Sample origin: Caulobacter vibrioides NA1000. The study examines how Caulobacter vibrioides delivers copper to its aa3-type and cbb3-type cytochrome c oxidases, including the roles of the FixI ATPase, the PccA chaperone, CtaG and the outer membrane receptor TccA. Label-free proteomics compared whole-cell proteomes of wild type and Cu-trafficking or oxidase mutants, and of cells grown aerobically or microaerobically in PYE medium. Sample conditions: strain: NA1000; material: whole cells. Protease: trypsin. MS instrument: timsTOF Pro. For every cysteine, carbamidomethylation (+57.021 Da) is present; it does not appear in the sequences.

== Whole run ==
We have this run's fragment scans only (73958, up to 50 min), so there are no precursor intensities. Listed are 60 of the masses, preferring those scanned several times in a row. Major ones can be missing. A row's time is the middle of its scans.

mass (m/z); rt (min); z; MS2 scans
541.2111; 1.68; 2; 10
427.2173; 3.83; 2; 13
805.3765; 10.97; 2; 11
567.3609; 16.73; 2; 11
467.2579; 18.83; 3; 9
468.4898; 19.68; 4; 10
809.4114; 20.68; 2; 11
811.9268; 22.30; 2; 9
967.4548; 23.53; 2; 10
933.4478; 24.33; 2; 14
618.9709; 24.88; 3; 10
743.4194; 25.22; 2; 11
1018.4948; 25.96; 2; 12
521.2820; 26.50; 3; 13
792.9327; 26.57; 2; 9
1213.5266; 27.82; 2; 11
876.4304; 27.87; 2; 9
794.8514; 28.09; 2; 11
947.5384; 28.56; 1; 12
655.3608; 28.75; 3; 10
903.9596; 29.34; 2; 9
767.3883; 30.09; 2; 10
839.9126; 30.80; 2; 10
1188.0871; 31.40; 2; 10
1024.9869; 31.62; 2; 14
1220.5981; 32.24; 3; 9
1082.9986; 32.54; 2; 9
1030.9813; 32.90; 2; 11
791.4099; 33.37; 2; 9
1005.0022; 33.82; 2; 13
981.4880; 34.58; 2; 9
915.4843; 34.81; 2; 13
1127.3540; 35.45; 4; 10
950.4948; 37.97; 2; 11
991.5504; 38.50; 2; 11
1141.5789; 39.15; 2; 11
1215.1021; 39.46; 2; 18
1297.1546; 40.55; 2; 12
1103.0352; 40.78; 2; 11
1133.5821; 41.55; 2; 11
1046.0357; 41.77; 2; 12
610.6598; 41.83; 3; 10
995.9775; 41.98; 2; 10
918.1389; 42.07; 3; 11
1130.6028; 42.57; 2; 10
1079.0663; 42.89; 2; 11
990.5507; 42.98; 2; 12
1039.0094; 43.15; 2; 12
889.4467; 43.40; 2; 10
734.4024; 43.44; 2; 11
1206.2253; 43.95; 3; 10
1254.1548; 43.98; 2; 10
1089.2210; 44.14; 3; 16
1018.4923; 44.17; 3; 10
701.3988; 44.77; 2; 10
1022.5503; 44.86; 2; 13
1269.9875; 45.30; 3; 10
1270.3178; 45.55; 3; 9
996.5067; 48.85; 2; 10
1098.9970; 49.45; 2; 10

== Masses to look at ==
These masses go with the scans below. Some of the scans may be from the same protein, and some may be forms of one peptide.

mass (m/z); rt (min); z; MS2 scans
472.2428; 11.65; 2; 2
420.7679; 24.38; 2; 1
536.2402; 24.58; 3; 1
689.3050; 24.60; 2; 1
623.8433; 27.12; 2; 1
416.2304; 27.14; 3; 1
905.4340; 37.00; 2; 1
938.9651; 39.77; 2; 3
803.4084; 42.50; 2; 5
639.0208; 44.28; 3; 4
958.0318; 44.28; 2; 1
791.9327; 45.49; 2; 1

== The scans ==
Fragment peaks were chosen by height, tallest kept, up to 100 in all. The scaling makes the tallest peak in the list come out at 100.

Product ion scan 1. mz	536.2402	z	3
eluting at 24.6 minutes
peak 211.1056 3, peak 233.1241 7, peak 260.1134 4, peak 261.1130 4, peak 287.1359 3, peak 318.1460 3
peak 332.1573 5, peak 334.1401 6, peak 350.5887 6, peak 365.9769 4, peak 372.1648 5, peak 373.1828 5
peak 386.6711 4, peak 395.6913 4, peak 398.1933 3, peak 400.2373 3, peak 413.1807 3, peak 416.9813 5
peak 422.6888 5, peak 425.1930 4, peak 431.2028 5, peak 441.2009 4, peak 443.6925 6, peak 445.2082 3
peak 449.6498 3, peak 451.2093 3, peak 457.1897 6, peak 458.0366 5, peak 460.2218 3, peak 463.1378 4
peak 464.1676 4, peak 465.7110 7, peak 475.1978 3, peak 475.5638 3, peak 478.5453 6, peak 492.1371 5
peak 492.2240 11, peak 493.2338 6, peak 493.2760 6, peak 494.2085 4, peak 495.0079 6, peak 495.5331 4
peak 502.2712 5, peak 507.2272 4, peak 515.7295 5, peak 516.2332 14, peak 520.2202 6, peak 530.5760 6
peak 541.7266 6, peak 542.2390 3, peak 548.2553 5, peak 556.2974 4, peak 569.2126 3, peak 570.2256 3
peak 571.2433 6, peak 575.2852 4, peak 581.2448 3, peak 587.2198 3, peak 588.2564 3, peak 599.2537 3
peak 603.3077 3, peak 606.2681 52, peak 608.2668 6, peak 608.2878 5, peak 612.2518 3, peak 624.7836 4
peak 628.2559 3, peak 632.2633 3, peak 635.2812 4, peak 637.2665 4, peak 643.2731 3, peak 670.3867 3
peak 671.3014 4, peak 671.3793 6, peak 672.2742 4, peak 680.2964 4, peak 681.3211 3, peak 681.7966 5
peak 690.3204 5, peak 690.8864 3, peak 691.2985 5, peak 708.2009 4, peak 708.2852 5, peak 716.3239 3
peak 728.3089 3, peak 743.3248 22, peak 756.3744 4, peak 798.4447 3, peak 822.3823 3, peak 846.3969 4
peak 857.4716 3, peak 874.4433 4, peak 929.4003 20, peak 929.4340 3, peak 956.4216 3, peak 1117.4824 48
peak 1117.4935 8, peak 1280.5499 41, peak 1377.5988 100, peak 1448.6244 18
Suggested sequence: SAAPYSTWHNGMER [secure]
Identified fragments: 492.2240 -> y4 | 606.2681 -> y5 +N | 743.3248 -> y6 +H | 372.1648 -> y6++ | 929.4003 -> y7 +W | 515.7295 -> y8++ +T | 1117.4824 -> y9 +S | 1280.5499 -> y10 +Y | 1377.5988 -> y11 +P | 1448.6244 -> y12 +A | 507.2272 -> y13+++ +A | 287.1359 -> y2-NH3 | 475.1978 -> y4-NH3 | 588.2564 -> y5-H2O | 632.2633 -> y10-NH3++ | 680.2964 -> y11-H2O++ | 643.2731 -> b12-H2O++ | 708.2852 -> b13-NH3++ | 332.1573 -> internal APY | 425.1930 -> internal TWH | 635.2812 -> internal PYSTW

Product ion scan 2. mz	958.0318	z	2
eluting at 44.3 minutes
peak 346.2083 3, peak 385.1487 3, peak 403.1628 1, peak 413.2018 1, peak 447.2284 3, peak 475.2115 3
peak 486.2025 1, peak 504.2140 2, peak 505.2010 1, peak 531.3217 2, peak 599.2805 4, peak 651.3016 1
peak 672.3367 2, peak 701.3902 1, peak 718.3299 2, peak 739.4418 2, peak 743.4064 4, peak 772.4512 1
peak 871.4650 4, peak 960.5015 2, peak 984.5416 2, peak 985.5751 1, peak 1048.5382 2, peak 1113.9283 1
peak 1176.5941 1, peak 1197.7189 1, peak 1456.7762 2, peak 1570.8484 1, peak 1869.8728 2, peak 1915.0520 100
Suggested sequence: DTWTITPTKVEALIAAGK [probable]
Identified fragments: 346.2083 -> y4 | 772.4512 -> y8 | 1197.7189 -> y12 | 403.1628 -> b3 +DTW | 504.2140 -> b4 +T | 718.3299 -> b6 +IT | 672.3367 -> b12++ | 1456.7762 -> b13 +L | 385.1487 -> b3-H2O | 486.2025 -> b4-H2O | 599.2805 -> b5-H2O | 1915.0520 -> prec

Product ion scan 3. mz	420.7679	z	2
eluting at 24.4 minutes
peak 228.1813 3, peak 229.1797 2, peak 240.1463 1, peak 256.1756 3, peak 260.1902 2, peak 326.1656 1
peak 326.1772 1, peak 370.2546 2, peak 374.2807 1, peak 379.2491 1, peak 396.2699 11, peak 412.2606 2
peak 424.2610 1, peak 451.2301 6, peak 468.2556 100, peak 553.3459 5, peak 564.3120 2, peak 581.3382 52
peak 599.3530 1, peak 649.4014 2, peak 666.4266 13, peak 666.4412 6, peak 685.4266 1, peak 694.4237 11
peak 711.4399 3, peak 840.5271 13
Suggested sequence: RVPDLIK [secure]
Identified fragments: 256.1756 -> b2 +RV | 468.2556 -> b4 +PD | 581.3382 -> b5 +L | 694.4237 -> b6 +I | 666.4266 -> y6-H2O | 451.2301 -> b4-NH3 | 564.3120 -> b5-NH3 | 228.1813 -> a2 | 553.3459 -> a5 | 412.2606 -> prec-NH3++ | 840.5271 -> prec

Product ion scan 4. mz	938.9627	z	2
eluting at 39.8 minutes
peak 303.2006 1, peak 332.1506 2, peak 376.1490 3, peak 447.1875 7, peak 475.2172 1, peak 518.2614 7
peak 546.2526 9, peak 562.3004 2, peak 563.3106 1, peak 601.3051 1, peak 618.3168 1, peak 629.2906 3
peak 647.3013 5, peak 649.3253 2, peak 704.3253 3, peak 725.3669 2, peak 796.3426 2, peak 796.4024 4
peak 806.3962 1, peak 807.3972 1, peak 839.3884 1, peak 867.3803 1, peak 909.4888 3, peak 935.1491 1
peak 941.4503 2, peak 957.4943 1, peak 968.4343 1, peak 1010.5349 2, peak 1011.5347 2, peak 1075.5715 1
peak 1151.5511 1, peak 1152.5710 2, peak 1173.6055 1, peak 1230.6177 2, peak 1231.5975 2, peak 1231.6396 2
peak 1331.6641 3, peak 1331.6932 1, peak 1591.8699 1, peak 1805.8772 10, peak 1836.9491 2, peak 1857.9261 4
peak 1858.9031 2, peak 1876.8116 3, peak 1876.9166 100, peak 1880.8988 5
Suggested sequence: APYDVTGYTLAYQMGVK [secure]
Identified fragments: 303.2006 -> y3 +GVK | 562.3004 -> y5 +QM | 725.3669 -> y6 +Y | 796.4024 -> y7 +A | 909.4888 -> y8 +L | 1010.5349 -> y9 +T | 1173.6055 -> y10 +Y | 1230.6177 -> y11 +G | 1331.6641 -> y12 +T | 1805.8772 -> y16 | 447.1875 -> b4 | 546.2526 -> b5 +V | 647.3013 -> b6 +T | 704.3253 -> b7 +G | 867.3803 -> b8 +Y | 968.4343 -> b9 +T | 1152.5710 -> b11 +LA | 629.2906 -> b6-H2O | 518.2614 -> a5 | 839.3884 -> a8 | 1876.9166 -> prec | 376.1490 -> internal PYD | 475.2172 -> internal PYDV | 1011.5347 -> y9 iso1
Looks chimeric with: IAVDMAAEGVISTSEAVGR (2+, m/z 938.47): 601.3051 -> b6 | 618.3168 -> y6 | 806.3962 -> y8 | 1075.5715 -> y11

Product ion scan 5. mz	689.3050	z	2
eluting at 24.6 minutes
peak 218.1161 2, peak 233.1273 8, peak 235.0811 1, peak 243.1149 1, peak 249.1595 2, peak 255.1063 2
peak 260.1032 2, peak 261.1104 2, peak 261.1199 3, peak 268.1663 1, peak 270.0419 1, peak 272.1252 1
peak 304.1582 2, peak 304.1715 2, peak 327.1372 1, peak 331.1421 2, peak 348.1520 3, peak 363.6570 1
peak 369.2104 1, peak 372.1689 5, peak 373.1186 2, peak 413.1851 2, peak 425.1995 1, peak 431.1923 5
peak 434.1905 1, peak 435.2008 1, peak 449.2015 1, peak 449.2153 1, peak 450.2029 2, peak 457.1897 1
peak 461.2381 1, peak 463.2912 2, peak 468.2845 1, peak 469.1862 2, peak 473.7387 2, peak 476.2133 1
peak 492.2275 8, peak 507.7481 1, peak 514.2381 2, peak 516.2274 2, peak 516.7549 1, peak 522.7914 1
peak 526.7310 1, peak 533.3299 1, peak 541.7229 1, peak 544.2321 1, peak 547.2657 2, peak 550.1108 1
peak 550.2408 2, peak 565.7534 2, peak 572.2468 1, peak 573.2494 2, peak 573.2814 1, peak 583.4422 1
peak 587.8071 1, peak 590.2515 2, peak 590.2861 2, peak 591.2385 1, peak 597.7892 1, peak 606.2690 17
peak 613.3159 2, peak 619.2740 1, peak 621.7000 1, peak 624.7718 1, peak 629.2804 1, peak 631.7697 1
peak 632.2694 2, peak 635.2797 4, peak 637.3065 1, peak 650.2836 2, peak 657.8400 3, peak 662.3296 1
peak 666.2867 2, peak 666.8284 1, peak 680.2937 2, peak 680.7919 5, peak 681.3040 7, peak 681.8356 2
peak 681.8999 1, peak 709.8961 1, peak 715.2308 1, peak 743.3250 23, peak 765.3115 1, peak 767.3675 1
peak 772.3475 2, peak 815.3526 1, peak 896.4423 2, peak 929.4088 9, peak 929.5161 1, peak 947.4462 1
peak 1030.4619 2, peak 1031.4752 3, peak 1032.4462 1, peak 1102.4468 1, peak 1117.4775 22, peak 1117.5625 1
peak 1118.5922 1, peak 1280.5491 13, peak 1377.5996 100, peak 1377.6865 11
Relative to scan 1, the neutral mass is about 229.10 Da lighter. The peaks in common include scan 1's y4, y5, y6, y6++, y7, y9 and y10.
Suggested sequence: PYSTWHNGMER [secure]
Identified fragments: 304.1582 -> y2 +ER | 435.2008 -> y3 +M | 492.2275 -> y4 +G | 606.2690 -> y5 +N | 743.3250 -> y6 +H | 372.1689 -> y6++ | 929.4088 -> y7 +W | 1030.4619 -> y8 +T | 1117.4775 -> y9 +S | 1280.5491 -> y10 +Y | 261.1199 -> b2 +PY | 348.1520 -> b3 +S | 449.2015 -> b4 +T | 635.2797 -> b5 +W | 772.3475 -> b6 +H | 363.6570 -> y6-NH3++ | 550.2408 -> y9-H2O++ | 631.7697 -> y10-H2O++ | 632.2694 -> y10-NH3++ | 243.1149 -> b2-H2O | 431.1923 -> b4-H2O | 233.1273 -> a2 | 680.2937 -> prec-H2O++ | 680.7919 -> prec-NH3++ | 1377.5996 -> prec

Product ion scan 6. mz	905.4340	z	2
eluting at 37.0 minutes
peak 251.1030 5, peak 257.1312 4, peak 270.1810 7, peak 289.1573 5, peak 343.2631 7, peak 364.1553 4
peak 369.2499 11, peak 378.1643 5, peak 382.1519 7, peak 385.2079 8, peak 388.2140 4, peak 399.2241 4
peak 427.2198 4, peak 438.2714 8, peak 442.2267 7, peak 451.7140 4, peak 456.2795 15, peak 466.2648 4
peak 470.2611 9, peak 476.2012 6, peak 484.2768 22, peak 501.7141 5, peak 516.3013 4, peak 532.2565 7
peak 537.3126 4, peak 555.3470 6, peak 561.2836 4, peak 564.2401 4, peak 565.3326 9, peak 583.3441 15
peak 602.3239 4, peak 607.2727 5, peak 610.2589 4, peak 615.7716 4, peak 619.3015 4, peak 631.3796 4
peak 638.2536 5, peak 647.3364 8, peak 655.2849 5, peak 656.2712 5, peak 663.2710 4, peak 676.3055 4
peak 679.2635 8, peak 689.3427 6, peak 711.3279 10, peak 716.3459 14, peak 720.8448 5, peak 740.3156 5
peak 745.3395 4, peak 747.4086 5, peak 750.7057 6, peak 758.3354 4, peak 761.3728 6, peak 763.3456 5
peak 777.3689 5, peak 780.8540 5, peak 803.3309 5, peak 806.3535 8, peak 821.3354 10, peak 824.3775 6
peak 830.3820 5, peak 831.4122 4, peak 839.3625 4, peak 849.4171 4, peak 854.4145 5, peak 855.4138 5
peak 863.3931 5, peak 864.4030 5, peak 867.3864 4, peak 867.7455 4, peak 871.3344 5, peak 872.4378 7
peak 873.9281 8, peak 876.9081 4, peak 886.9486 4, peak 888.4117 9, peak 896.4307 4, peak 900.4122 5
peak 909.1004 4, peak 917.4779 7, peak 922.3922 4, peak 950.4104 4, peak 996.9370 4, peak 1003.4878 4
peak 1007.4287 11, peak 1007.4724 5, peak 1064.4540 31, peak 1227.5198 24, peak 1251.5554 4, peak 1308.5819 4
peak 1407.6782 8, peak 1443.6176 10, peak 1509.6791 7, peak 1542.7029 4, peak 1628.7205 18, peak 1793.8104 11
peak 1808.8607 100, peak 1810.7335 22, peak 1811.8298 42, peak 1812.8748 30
Suggested sequence: VGLVDVYGGSM(+15.99)PSGWNR [secure]
Identified fragments: 289.1573 -> y2 +NR | 532.2565 -> y4 +GW | 619.3015 -> y5 +S | 716.3459 -> y6 +P | 863.3931 -> y7 +M(+15.99) | 950.4104 -> y8 +S | 1007.4287 -> y9 +G | 1064.4540 -> y10 +G | 1227.5198 -> y11 +Y | 270.1810 -> b3 +VGL | 369.2499 -> b4 +V | 484.2768 -> b5 +D | 583.3441 -> b6 +V | 1308.5819 -> y12-H2O | 655.2849 -> y12-NH3++ | 466.2648 -> b5-H2O | 565.3326 -> b6-H2O | 456.2795 -> a5 | 555.3470 -> a6 | 896.4307 -> prec-H2O++ | 378.1643 -> internal DVY | 385.2079 -> internal GLVD | 864.4030 -> y7 iso1

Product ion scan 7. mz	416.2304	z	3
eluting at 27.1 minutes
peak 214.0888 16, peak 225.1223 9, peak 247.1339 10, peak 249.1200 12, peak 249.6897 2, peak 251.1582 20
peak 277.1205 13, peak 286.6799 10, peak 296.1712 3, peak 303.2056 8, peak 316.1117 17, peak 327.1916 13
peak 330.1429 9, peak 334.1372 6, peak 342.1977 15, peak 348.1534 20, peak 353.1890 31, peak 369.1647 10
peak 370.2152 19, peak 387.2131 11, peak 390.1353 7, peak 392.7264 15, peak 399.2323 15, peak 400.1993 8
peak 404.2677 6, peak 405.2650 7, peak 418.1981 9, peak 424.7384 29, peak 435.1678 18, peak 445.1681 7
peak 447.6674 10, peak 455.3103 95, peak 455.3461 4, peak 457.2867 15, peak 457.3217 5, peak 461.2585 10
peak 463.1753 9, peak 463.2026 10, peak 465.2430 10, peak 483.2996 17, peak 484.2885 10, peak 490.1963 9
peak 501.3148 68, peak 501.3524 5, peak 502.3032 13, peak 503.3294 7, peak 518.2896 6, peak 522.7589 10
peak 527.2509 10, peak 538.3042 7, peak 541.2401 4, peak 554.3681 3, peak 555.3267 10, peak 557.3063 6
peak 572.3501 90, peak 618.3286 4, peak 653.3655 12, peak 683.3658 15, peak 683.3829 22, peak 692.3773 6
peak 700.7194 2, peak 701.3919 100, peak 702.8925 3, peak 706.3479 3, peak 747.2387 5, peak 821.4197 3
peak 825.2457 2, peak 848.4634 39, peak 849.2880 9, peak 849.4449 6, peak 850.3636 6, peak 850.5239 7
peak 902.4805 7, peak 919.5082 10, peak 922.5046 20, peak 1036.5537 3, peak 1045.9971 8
Suggested sequence: VLDAFEAPTKR [secure]
Identified fragments: 404.2677 -> y3 +TKR | 501.3148 -> y4 +P | 251.1582 -> y4++ | 572.3501 -> y5 +A | 286.6799 -> y5++ | 701.3919 -> y6 +E | 848.4634 -> y7 +F | 424.7384 -> y7++ | 919.5082 -> y8 +A | 483.2996 -> y4-H2O | 484.2885 -> y4-NH3 | 555.3267 -> y5-NH3 | 683.3829 -> y6-H2O | 342.1977 -> y6-H2O++ | 902.4805 -> y8-NH3 | 277.1205 -> internal FE | 330.1429 -> internal AFE-H2O | 334.1372 -> internal DAF | 348.1534 -> internal AFE

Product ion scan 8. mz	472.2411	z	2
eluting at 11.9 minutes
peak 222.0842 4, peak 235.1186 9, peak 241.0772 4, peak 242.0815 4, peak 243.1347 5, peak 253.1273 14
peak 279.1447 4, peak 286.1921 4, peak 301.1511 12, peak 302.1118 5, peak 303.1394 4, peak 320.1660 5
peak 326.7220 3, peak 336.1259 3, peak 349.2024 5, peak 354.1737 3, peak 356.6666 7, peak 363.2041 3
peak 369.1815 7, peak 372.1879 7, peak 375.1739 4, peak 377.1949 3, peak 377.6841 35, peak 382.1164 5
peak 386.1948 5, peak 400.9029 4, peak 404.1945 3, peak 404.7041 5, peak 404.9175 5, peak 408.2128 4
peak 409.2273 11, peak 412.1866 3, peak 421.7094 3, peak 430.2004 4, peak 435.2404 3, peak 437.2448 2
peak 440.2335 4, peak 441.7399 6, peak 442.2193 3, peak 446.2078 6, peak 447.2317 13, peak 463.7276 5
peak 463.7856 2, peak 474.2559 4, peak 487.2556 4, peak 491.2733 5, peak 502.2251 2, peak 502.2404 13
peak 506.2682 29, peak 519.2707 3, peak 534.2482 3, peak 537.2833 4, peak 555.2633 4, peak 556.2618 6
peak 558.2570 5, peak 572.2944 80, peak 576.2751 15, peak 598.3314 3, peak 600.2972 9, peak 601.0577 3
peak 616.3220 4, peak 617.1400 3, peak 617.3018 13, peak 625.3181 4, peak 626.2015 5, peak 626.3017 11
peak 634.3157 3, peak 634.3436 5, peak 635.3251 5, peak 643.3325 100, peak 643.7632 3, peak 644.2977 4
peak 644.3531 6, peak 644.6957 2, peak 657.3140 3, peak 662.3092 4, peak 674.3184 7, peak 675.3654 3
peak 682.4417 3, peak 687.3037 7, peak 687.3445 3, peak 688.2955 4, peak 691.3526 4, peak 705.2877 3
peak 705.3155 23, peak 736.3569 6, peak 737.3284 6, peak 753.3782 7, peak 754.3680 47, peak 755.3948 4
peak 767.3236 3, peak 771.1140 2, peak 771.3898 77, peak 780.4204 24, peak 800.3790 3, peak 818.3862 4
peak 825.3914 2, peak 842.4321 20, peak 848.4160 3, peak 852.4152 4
Suggested sequence: TAQAYRPH [secure]
Identified fragments: 253.1273 -> y2 +PH | 409.2273 -> y3 +R | 572.2944 -> y4 +Y | 643.3325 -> y5 +A | 771.3898 -> y6 +Q | 386.1948 -> y6++ | 842.4321 -> y7 +A | 301.1511 -> b3 +TAQ | 372.1879 -> b4 +A | 691.3526 -> b6 +YR | 235.1186 -> y2-H2O | 555.2633 -> y4-NH3 | 626.3017 -> y5-NH3 | 754.3680 -> y6-NH3 | 377.6841 -> y6-NH3++ | 825.3914 -> y7-NH3 | 354.1737 -> b4-H2O | 674.3184 -> b6-NH3 | 463.7276 -> prec-NH3++ | 519.2707 -> internal QAYR

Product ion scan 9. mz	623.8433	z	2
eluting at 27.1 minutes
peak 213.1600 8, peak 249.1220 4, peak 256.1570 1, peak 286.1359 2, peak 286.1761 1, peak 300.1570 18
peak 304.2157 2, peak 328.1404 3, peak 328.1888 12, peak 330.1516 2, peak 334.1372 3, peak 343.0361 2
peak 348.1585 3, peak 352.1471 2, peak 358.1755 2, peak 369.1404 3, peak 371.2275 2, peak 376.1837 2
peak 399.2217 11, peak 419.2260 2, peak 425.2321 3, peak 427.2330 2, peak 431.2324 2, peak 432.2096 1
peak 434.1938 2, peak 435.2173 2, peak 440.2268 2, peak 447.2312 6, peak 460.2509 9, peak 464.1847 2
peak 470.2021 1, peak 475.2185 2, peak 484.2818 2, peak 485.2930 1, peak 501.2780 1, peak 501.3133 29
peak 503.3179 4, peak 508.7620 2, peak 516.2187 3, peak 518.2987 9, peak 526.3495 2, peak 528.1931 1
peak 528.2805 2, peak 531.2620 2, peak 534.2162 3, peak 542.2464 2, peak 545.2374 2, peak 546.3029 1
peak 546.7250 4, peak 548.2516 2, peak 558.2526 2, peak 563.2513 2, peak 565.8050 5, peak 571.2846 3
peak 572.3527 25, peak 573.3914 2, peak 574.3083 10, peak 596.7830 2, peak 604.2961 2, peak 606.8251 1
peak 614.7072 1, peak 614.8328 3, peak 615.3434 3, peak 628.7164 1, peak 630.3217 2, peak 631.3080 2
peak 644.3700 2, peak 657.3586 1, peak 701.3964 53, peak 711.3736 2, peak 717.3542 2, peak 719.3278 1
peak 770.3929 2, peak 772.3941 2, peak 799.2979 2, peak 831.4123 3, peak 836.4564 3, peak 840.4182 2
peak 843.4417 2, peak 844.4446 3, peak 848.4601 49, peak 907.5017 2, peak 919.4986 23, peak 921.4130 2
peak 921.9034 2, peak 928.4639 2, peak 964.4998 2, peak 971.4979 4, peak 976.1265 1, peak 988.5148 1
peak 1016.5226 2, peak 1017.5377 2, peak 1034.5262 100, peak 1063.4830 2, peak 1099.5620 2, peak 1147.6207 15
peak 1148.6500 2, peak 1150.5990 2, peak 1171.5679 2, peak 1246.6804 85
The same neutral mass as scan 7, in a different charge state and at about the same time. The peaks in common include scan 7's y4, y5, y6, y7 and y8.
Suggested sequence: VLDAFEAPTKR [secure]
Identified fragments: 501.3133 -> y4 | 572.3527 -> y5 +A | 701.3964 -> y6 +E | 848.4601 -> y7 +F | 919.4986 -> y8 +A | 460.2509 -> y8++ | 1034.5262 -> y9 +D | 1147.6207 -> y10 +L | 574.3083 -> y10++ | 213.1600 -> b2 +VL | 328.1888 -> b3 +D | 399.2217 -> b4 +A | 484.2818 -> y4-NH3 | 1016.5226 -> y9-H2O | 508.7620 -> y9-H2O++ | 565.8050 -> y10-NH3++ | 528.2805 -> b5-H2O | 371.2275 -> a4 | 614.8328 -> prec-H2O++ | 1246.6804 -> prec | 300.1570 -> internal LDA | 334.1372 -> internal DAF

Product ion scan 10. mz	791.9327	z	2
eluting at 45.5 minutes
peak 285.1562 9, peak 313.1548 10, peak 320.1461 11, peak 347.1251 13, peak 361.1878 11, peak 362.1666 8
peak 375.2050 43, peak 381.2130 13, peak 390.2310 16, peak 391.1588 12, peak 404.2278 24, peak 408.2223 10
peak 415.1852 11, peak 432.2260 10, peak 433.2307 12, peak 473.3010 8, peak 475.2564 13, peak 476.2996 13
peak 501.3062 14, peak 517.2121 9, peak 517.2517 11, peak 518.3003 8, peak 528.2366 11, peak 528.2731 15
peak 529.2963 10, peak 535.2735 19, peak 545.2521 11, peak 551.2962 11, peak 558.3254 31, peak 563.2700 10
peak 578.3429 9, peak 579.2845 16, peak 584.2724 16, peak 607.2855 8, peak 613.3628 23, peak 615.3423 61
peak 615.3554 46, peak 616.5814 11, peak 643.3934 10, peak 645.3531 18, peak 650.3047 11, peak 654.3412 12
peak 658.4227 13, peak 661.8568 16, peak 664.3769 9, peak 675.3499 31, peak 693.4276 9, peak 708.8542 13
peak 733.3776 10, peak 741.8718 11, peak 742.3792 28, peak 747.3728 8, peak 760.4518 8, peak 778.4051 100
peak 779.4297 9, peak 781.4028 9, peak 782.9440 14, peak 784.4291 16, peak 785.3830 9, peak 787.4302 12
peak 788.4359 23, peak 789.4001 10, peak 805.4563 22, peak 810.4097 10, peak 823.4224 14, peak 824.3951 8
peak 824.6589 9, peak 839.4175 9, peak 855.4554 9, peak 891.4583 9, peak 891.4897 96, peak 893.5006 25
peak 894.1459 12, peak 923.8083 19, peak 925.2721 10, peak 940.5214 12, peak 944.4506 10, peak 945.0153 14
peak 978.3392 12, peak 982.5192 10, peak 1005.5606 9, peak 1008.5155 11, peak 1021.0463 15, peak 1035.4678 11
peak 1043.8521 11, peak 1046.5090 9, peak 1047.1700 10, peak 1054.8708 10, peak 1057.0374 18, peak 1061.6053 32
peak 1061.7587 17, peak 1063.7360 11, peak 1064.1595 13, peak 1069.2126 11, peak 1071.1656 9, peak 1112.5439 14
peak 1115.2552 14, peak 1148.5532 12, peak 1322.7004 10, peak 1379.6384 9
Suggested sequence: FLFNGLLYGPAVSGK [secure]
Identified fragments: 390.2310 -> y4 | 558.3254 -> y6 +PA | 615.3423 -> y7 +G | 778.4051 -> y8 +Y | 891.4897 -> y9 +L | 1061.6053 -> y11 +GL | 1322.7004 -> y13 +FN | 661.8568 -> y13++ | 408.2223 -> b3 +FLF | 579.2845 -> b5 +NG | 805.4563 -> b7 +LL | 675.3499 -> b6-NH3 | 788.4359 -> b7-NH3 | 1008.5155 -> b9-NH3 | 551.2962 -> a5 | 285.1562 -> internal NGL

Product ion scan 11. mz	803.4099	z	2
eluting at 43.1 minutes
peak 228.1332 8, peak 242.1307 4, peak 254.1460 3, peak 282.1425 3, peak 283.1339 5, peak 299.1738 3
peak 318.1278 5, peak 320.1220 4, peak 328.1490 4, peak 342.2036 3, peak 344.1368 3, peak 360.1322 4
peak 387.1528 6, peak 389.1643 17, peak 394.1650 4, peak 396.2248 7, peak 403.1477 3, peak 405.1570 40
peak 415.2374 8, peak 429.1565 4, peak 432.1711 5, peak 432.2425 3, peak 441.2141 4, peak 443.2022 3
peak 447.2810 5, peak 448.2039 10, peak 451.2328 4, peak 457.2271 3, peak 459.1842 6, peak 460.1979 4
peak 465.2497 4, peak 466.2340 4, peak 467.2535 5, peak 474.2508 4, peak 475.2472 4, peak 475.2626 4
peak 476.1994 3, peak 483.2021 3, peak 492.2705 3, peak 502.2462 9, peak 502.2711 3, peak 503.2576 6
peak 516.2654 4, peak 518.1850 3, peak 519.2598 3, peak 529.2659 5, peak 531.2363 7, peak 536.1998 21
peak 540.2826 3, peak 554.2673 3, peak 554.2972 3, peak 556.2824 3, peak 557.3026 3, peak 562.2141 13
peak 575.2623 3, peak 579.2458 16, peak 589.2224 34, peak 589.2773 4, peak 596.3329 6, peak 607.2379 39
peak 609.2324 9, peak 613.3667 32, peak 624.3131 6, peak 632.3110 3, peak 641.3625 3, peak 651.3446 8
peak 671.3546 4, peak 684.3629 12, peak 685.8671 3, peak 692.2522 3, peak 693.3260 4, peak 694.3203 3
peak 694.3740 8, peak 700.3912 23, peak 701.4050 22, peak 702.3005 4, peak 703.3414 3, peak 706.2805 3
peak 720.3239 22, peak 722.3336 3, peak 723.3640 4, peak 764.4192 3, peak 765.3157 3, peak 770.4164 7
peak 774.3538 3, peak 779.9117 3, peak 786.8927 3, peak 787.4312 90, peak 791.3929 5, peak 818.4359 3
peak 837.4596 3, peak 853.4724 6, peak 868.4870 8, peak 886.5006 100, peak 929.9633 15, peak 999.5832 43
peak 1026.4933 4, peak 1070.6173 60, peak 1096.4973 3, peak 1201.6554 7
Suggested sequence: SMWMAIVSSPANLAK [secure]
Identified fragments: 613.3667 -> y6 | 700.3912 -> y7 +S | 787.4312 -> y8 +S | 886.5006 -> y9 +V | 999.5832 -> y10 +I | 1070.6173 -> y11 +A | 1201.6554 -> y12 +M | 694.3740 -> y13++ +W | 405.1570 -> b3 +SMW | 536.1998 -> b4 +M | 607.2379 -> b5 +A | 720.3239 -> b6 +I | 868.4870 -> y9-H2O | 685.8671 -> y13-NH3++ | 387.1528 -> b3-H2O | 518.1850 -> b4-H2O | 589.2224 -> b5-H2O | 579.2458 -> a5 | 228.1332 -> internal NL | 299.1738 -> internal ANL | 318.1278 -> internal MW | 389.1643 -> internal WMA | 396.2248 -> internal PANL | 415.2374 -> internal MAIV | 502.2462 -> internal WMAI

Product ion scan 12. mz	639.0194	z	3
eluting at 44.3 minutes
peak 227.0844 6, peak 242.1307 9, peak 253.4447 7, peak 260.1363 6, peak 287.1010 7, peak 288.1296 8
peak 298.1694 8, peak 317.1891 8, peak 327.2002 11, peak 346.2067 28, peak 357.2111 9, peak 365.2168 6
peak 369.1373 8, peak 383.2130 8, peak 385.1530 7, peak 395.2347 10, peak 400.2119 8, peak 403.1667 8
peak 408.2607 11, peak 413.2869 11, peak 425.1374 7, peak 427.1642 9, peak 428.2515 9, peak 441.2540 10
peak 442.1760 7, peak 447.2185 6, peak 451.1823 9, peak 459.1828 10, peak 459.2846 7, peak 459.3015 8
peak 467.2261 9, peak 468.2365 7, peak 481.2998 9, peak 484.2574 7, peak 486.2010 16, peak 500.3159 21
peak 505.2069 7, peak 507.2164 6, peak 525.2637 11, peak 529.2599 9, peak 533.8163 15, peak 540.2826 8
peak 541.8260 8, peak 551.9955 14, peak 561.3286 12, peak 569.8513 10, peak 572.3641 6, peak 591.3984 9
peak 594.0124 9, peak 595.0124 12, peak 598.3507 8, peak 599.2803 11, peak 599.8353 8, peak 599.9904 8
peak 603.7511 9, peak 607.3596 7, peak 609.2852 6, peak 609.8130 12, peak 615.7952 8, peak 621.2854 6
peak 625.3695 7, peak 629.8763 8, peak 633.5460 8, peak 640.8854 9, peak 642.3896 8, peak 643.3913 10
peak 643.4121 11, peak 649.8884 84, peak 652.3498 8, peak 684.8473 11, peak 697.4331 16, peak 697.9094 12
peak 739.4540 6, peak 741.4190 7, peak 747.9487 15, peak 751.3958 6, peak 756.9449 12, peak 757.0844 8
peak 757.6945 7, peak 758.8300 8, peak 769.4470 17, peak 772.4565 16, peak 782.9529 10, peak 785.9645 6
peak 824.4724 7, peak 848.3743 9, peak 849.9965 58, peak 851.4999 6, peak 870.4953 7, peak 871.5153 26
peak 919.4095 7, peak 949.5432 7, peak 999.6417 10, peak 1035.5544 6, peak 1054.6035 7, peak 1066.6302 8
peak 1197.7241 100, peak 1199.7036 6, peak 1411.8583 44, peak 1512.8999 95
The same neutral mass as scan 2, at another charge and at about the same time. Recurring here: that scan's b3, y4, y8 and y12.
Suggested sequence: DTWTITPTKVEALIAAGK [secure]
Identified fragments: 346.2067 -> y4 | 459.2846 -> y5 +I | 643.4121 -> y7 +AL | 772.4565 -> y8 +E | 871.5153 -> y9 +V | 500.3159 -> y10++ +K | 1197.7241 -> y12 +PT | 649.8884 -> y13++ +T | 1411.8583 -> y14 +I | 1512.8999 -> y15 +T | 756.9449 -> y15++ | 849.9965 -> y16++ +W | 403.1667 -> b3 +DTW | 541.8260 -> y11-H2O++ | 640.8854 -> y13-H2O++ | 697.4331 -> y14-H2O++ | 697.9094 -> y14-NH3++ | 747.9487 -> y15-H2O++ | 385.1530 -> b3-H2O | 486.2010 -> b4-H2O | 599.2803 -> b5-H2O | 327.2002 -> internal PTK | 357.2111 -> internal KVE | 428.2515 -> internal TPTK

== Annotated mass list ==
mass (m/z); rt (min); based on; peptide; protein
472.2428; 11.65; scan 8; TAQAYRPH; M14 peptidase-family protein (A0A0H3C6B8)
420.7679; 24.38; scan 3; RVPDLIK; M14 peptidase-family protein (A0A0H3C6B8)
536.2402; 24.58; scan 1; SAAPYSTWHNGMER; M14 peptidase-family protein (A0A0H3C6B8)
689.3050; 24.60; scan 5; PYSTWHNGMER; M14 peptidase-family protein (A0A0H3C6B8)
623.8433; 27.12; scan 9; VLDAFEAPTKR; M14 peptidase-family protein (A0A0H3C6B8)
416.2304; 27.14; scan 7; VLDAFEAPTKR; M14 peptidase-family protein (A0A0H3C6B8)
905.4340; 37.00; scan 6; VGLVDVYGGSM(+15.99)PSGWNR; M14 peptidase-family protein (A0A0H3C6B8)
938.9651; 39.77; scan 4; APYDVTGYTLAYQMGVK; M14 peptidase-family protein (A0A0H3C6B8)
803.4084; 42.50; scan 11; SMWMAIVSSPANLAK; M14 peptidase-family protein (A0A0H3C6B8)
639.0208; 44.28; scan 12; DTWTITPTKVEALIAAGK; M14 peptidase-family protein (A0A0H3C6B8)
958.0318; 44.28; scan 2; DTWTITPTKVEALIAAGK; M14 peptidase-family protein (A0A0H3C6B8)
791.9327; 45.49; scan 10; FLFNGLLYGPAVSGK; M14 peptidase-family protein (A0A0H3C6B8)

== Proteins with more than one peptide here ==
- Scans 1, 2, 3, 4, 5, 6, 7, 8, 9, 10, 11 and 12: 10 peptides of M14 peptidase-family protein (CCNA_01036, A0A0H3C6B8). These scans cover residues 109-123, 325-338, 429-446, 527-534, 557-573, 577-593, 691-707 and 935-949 of its 949 residues.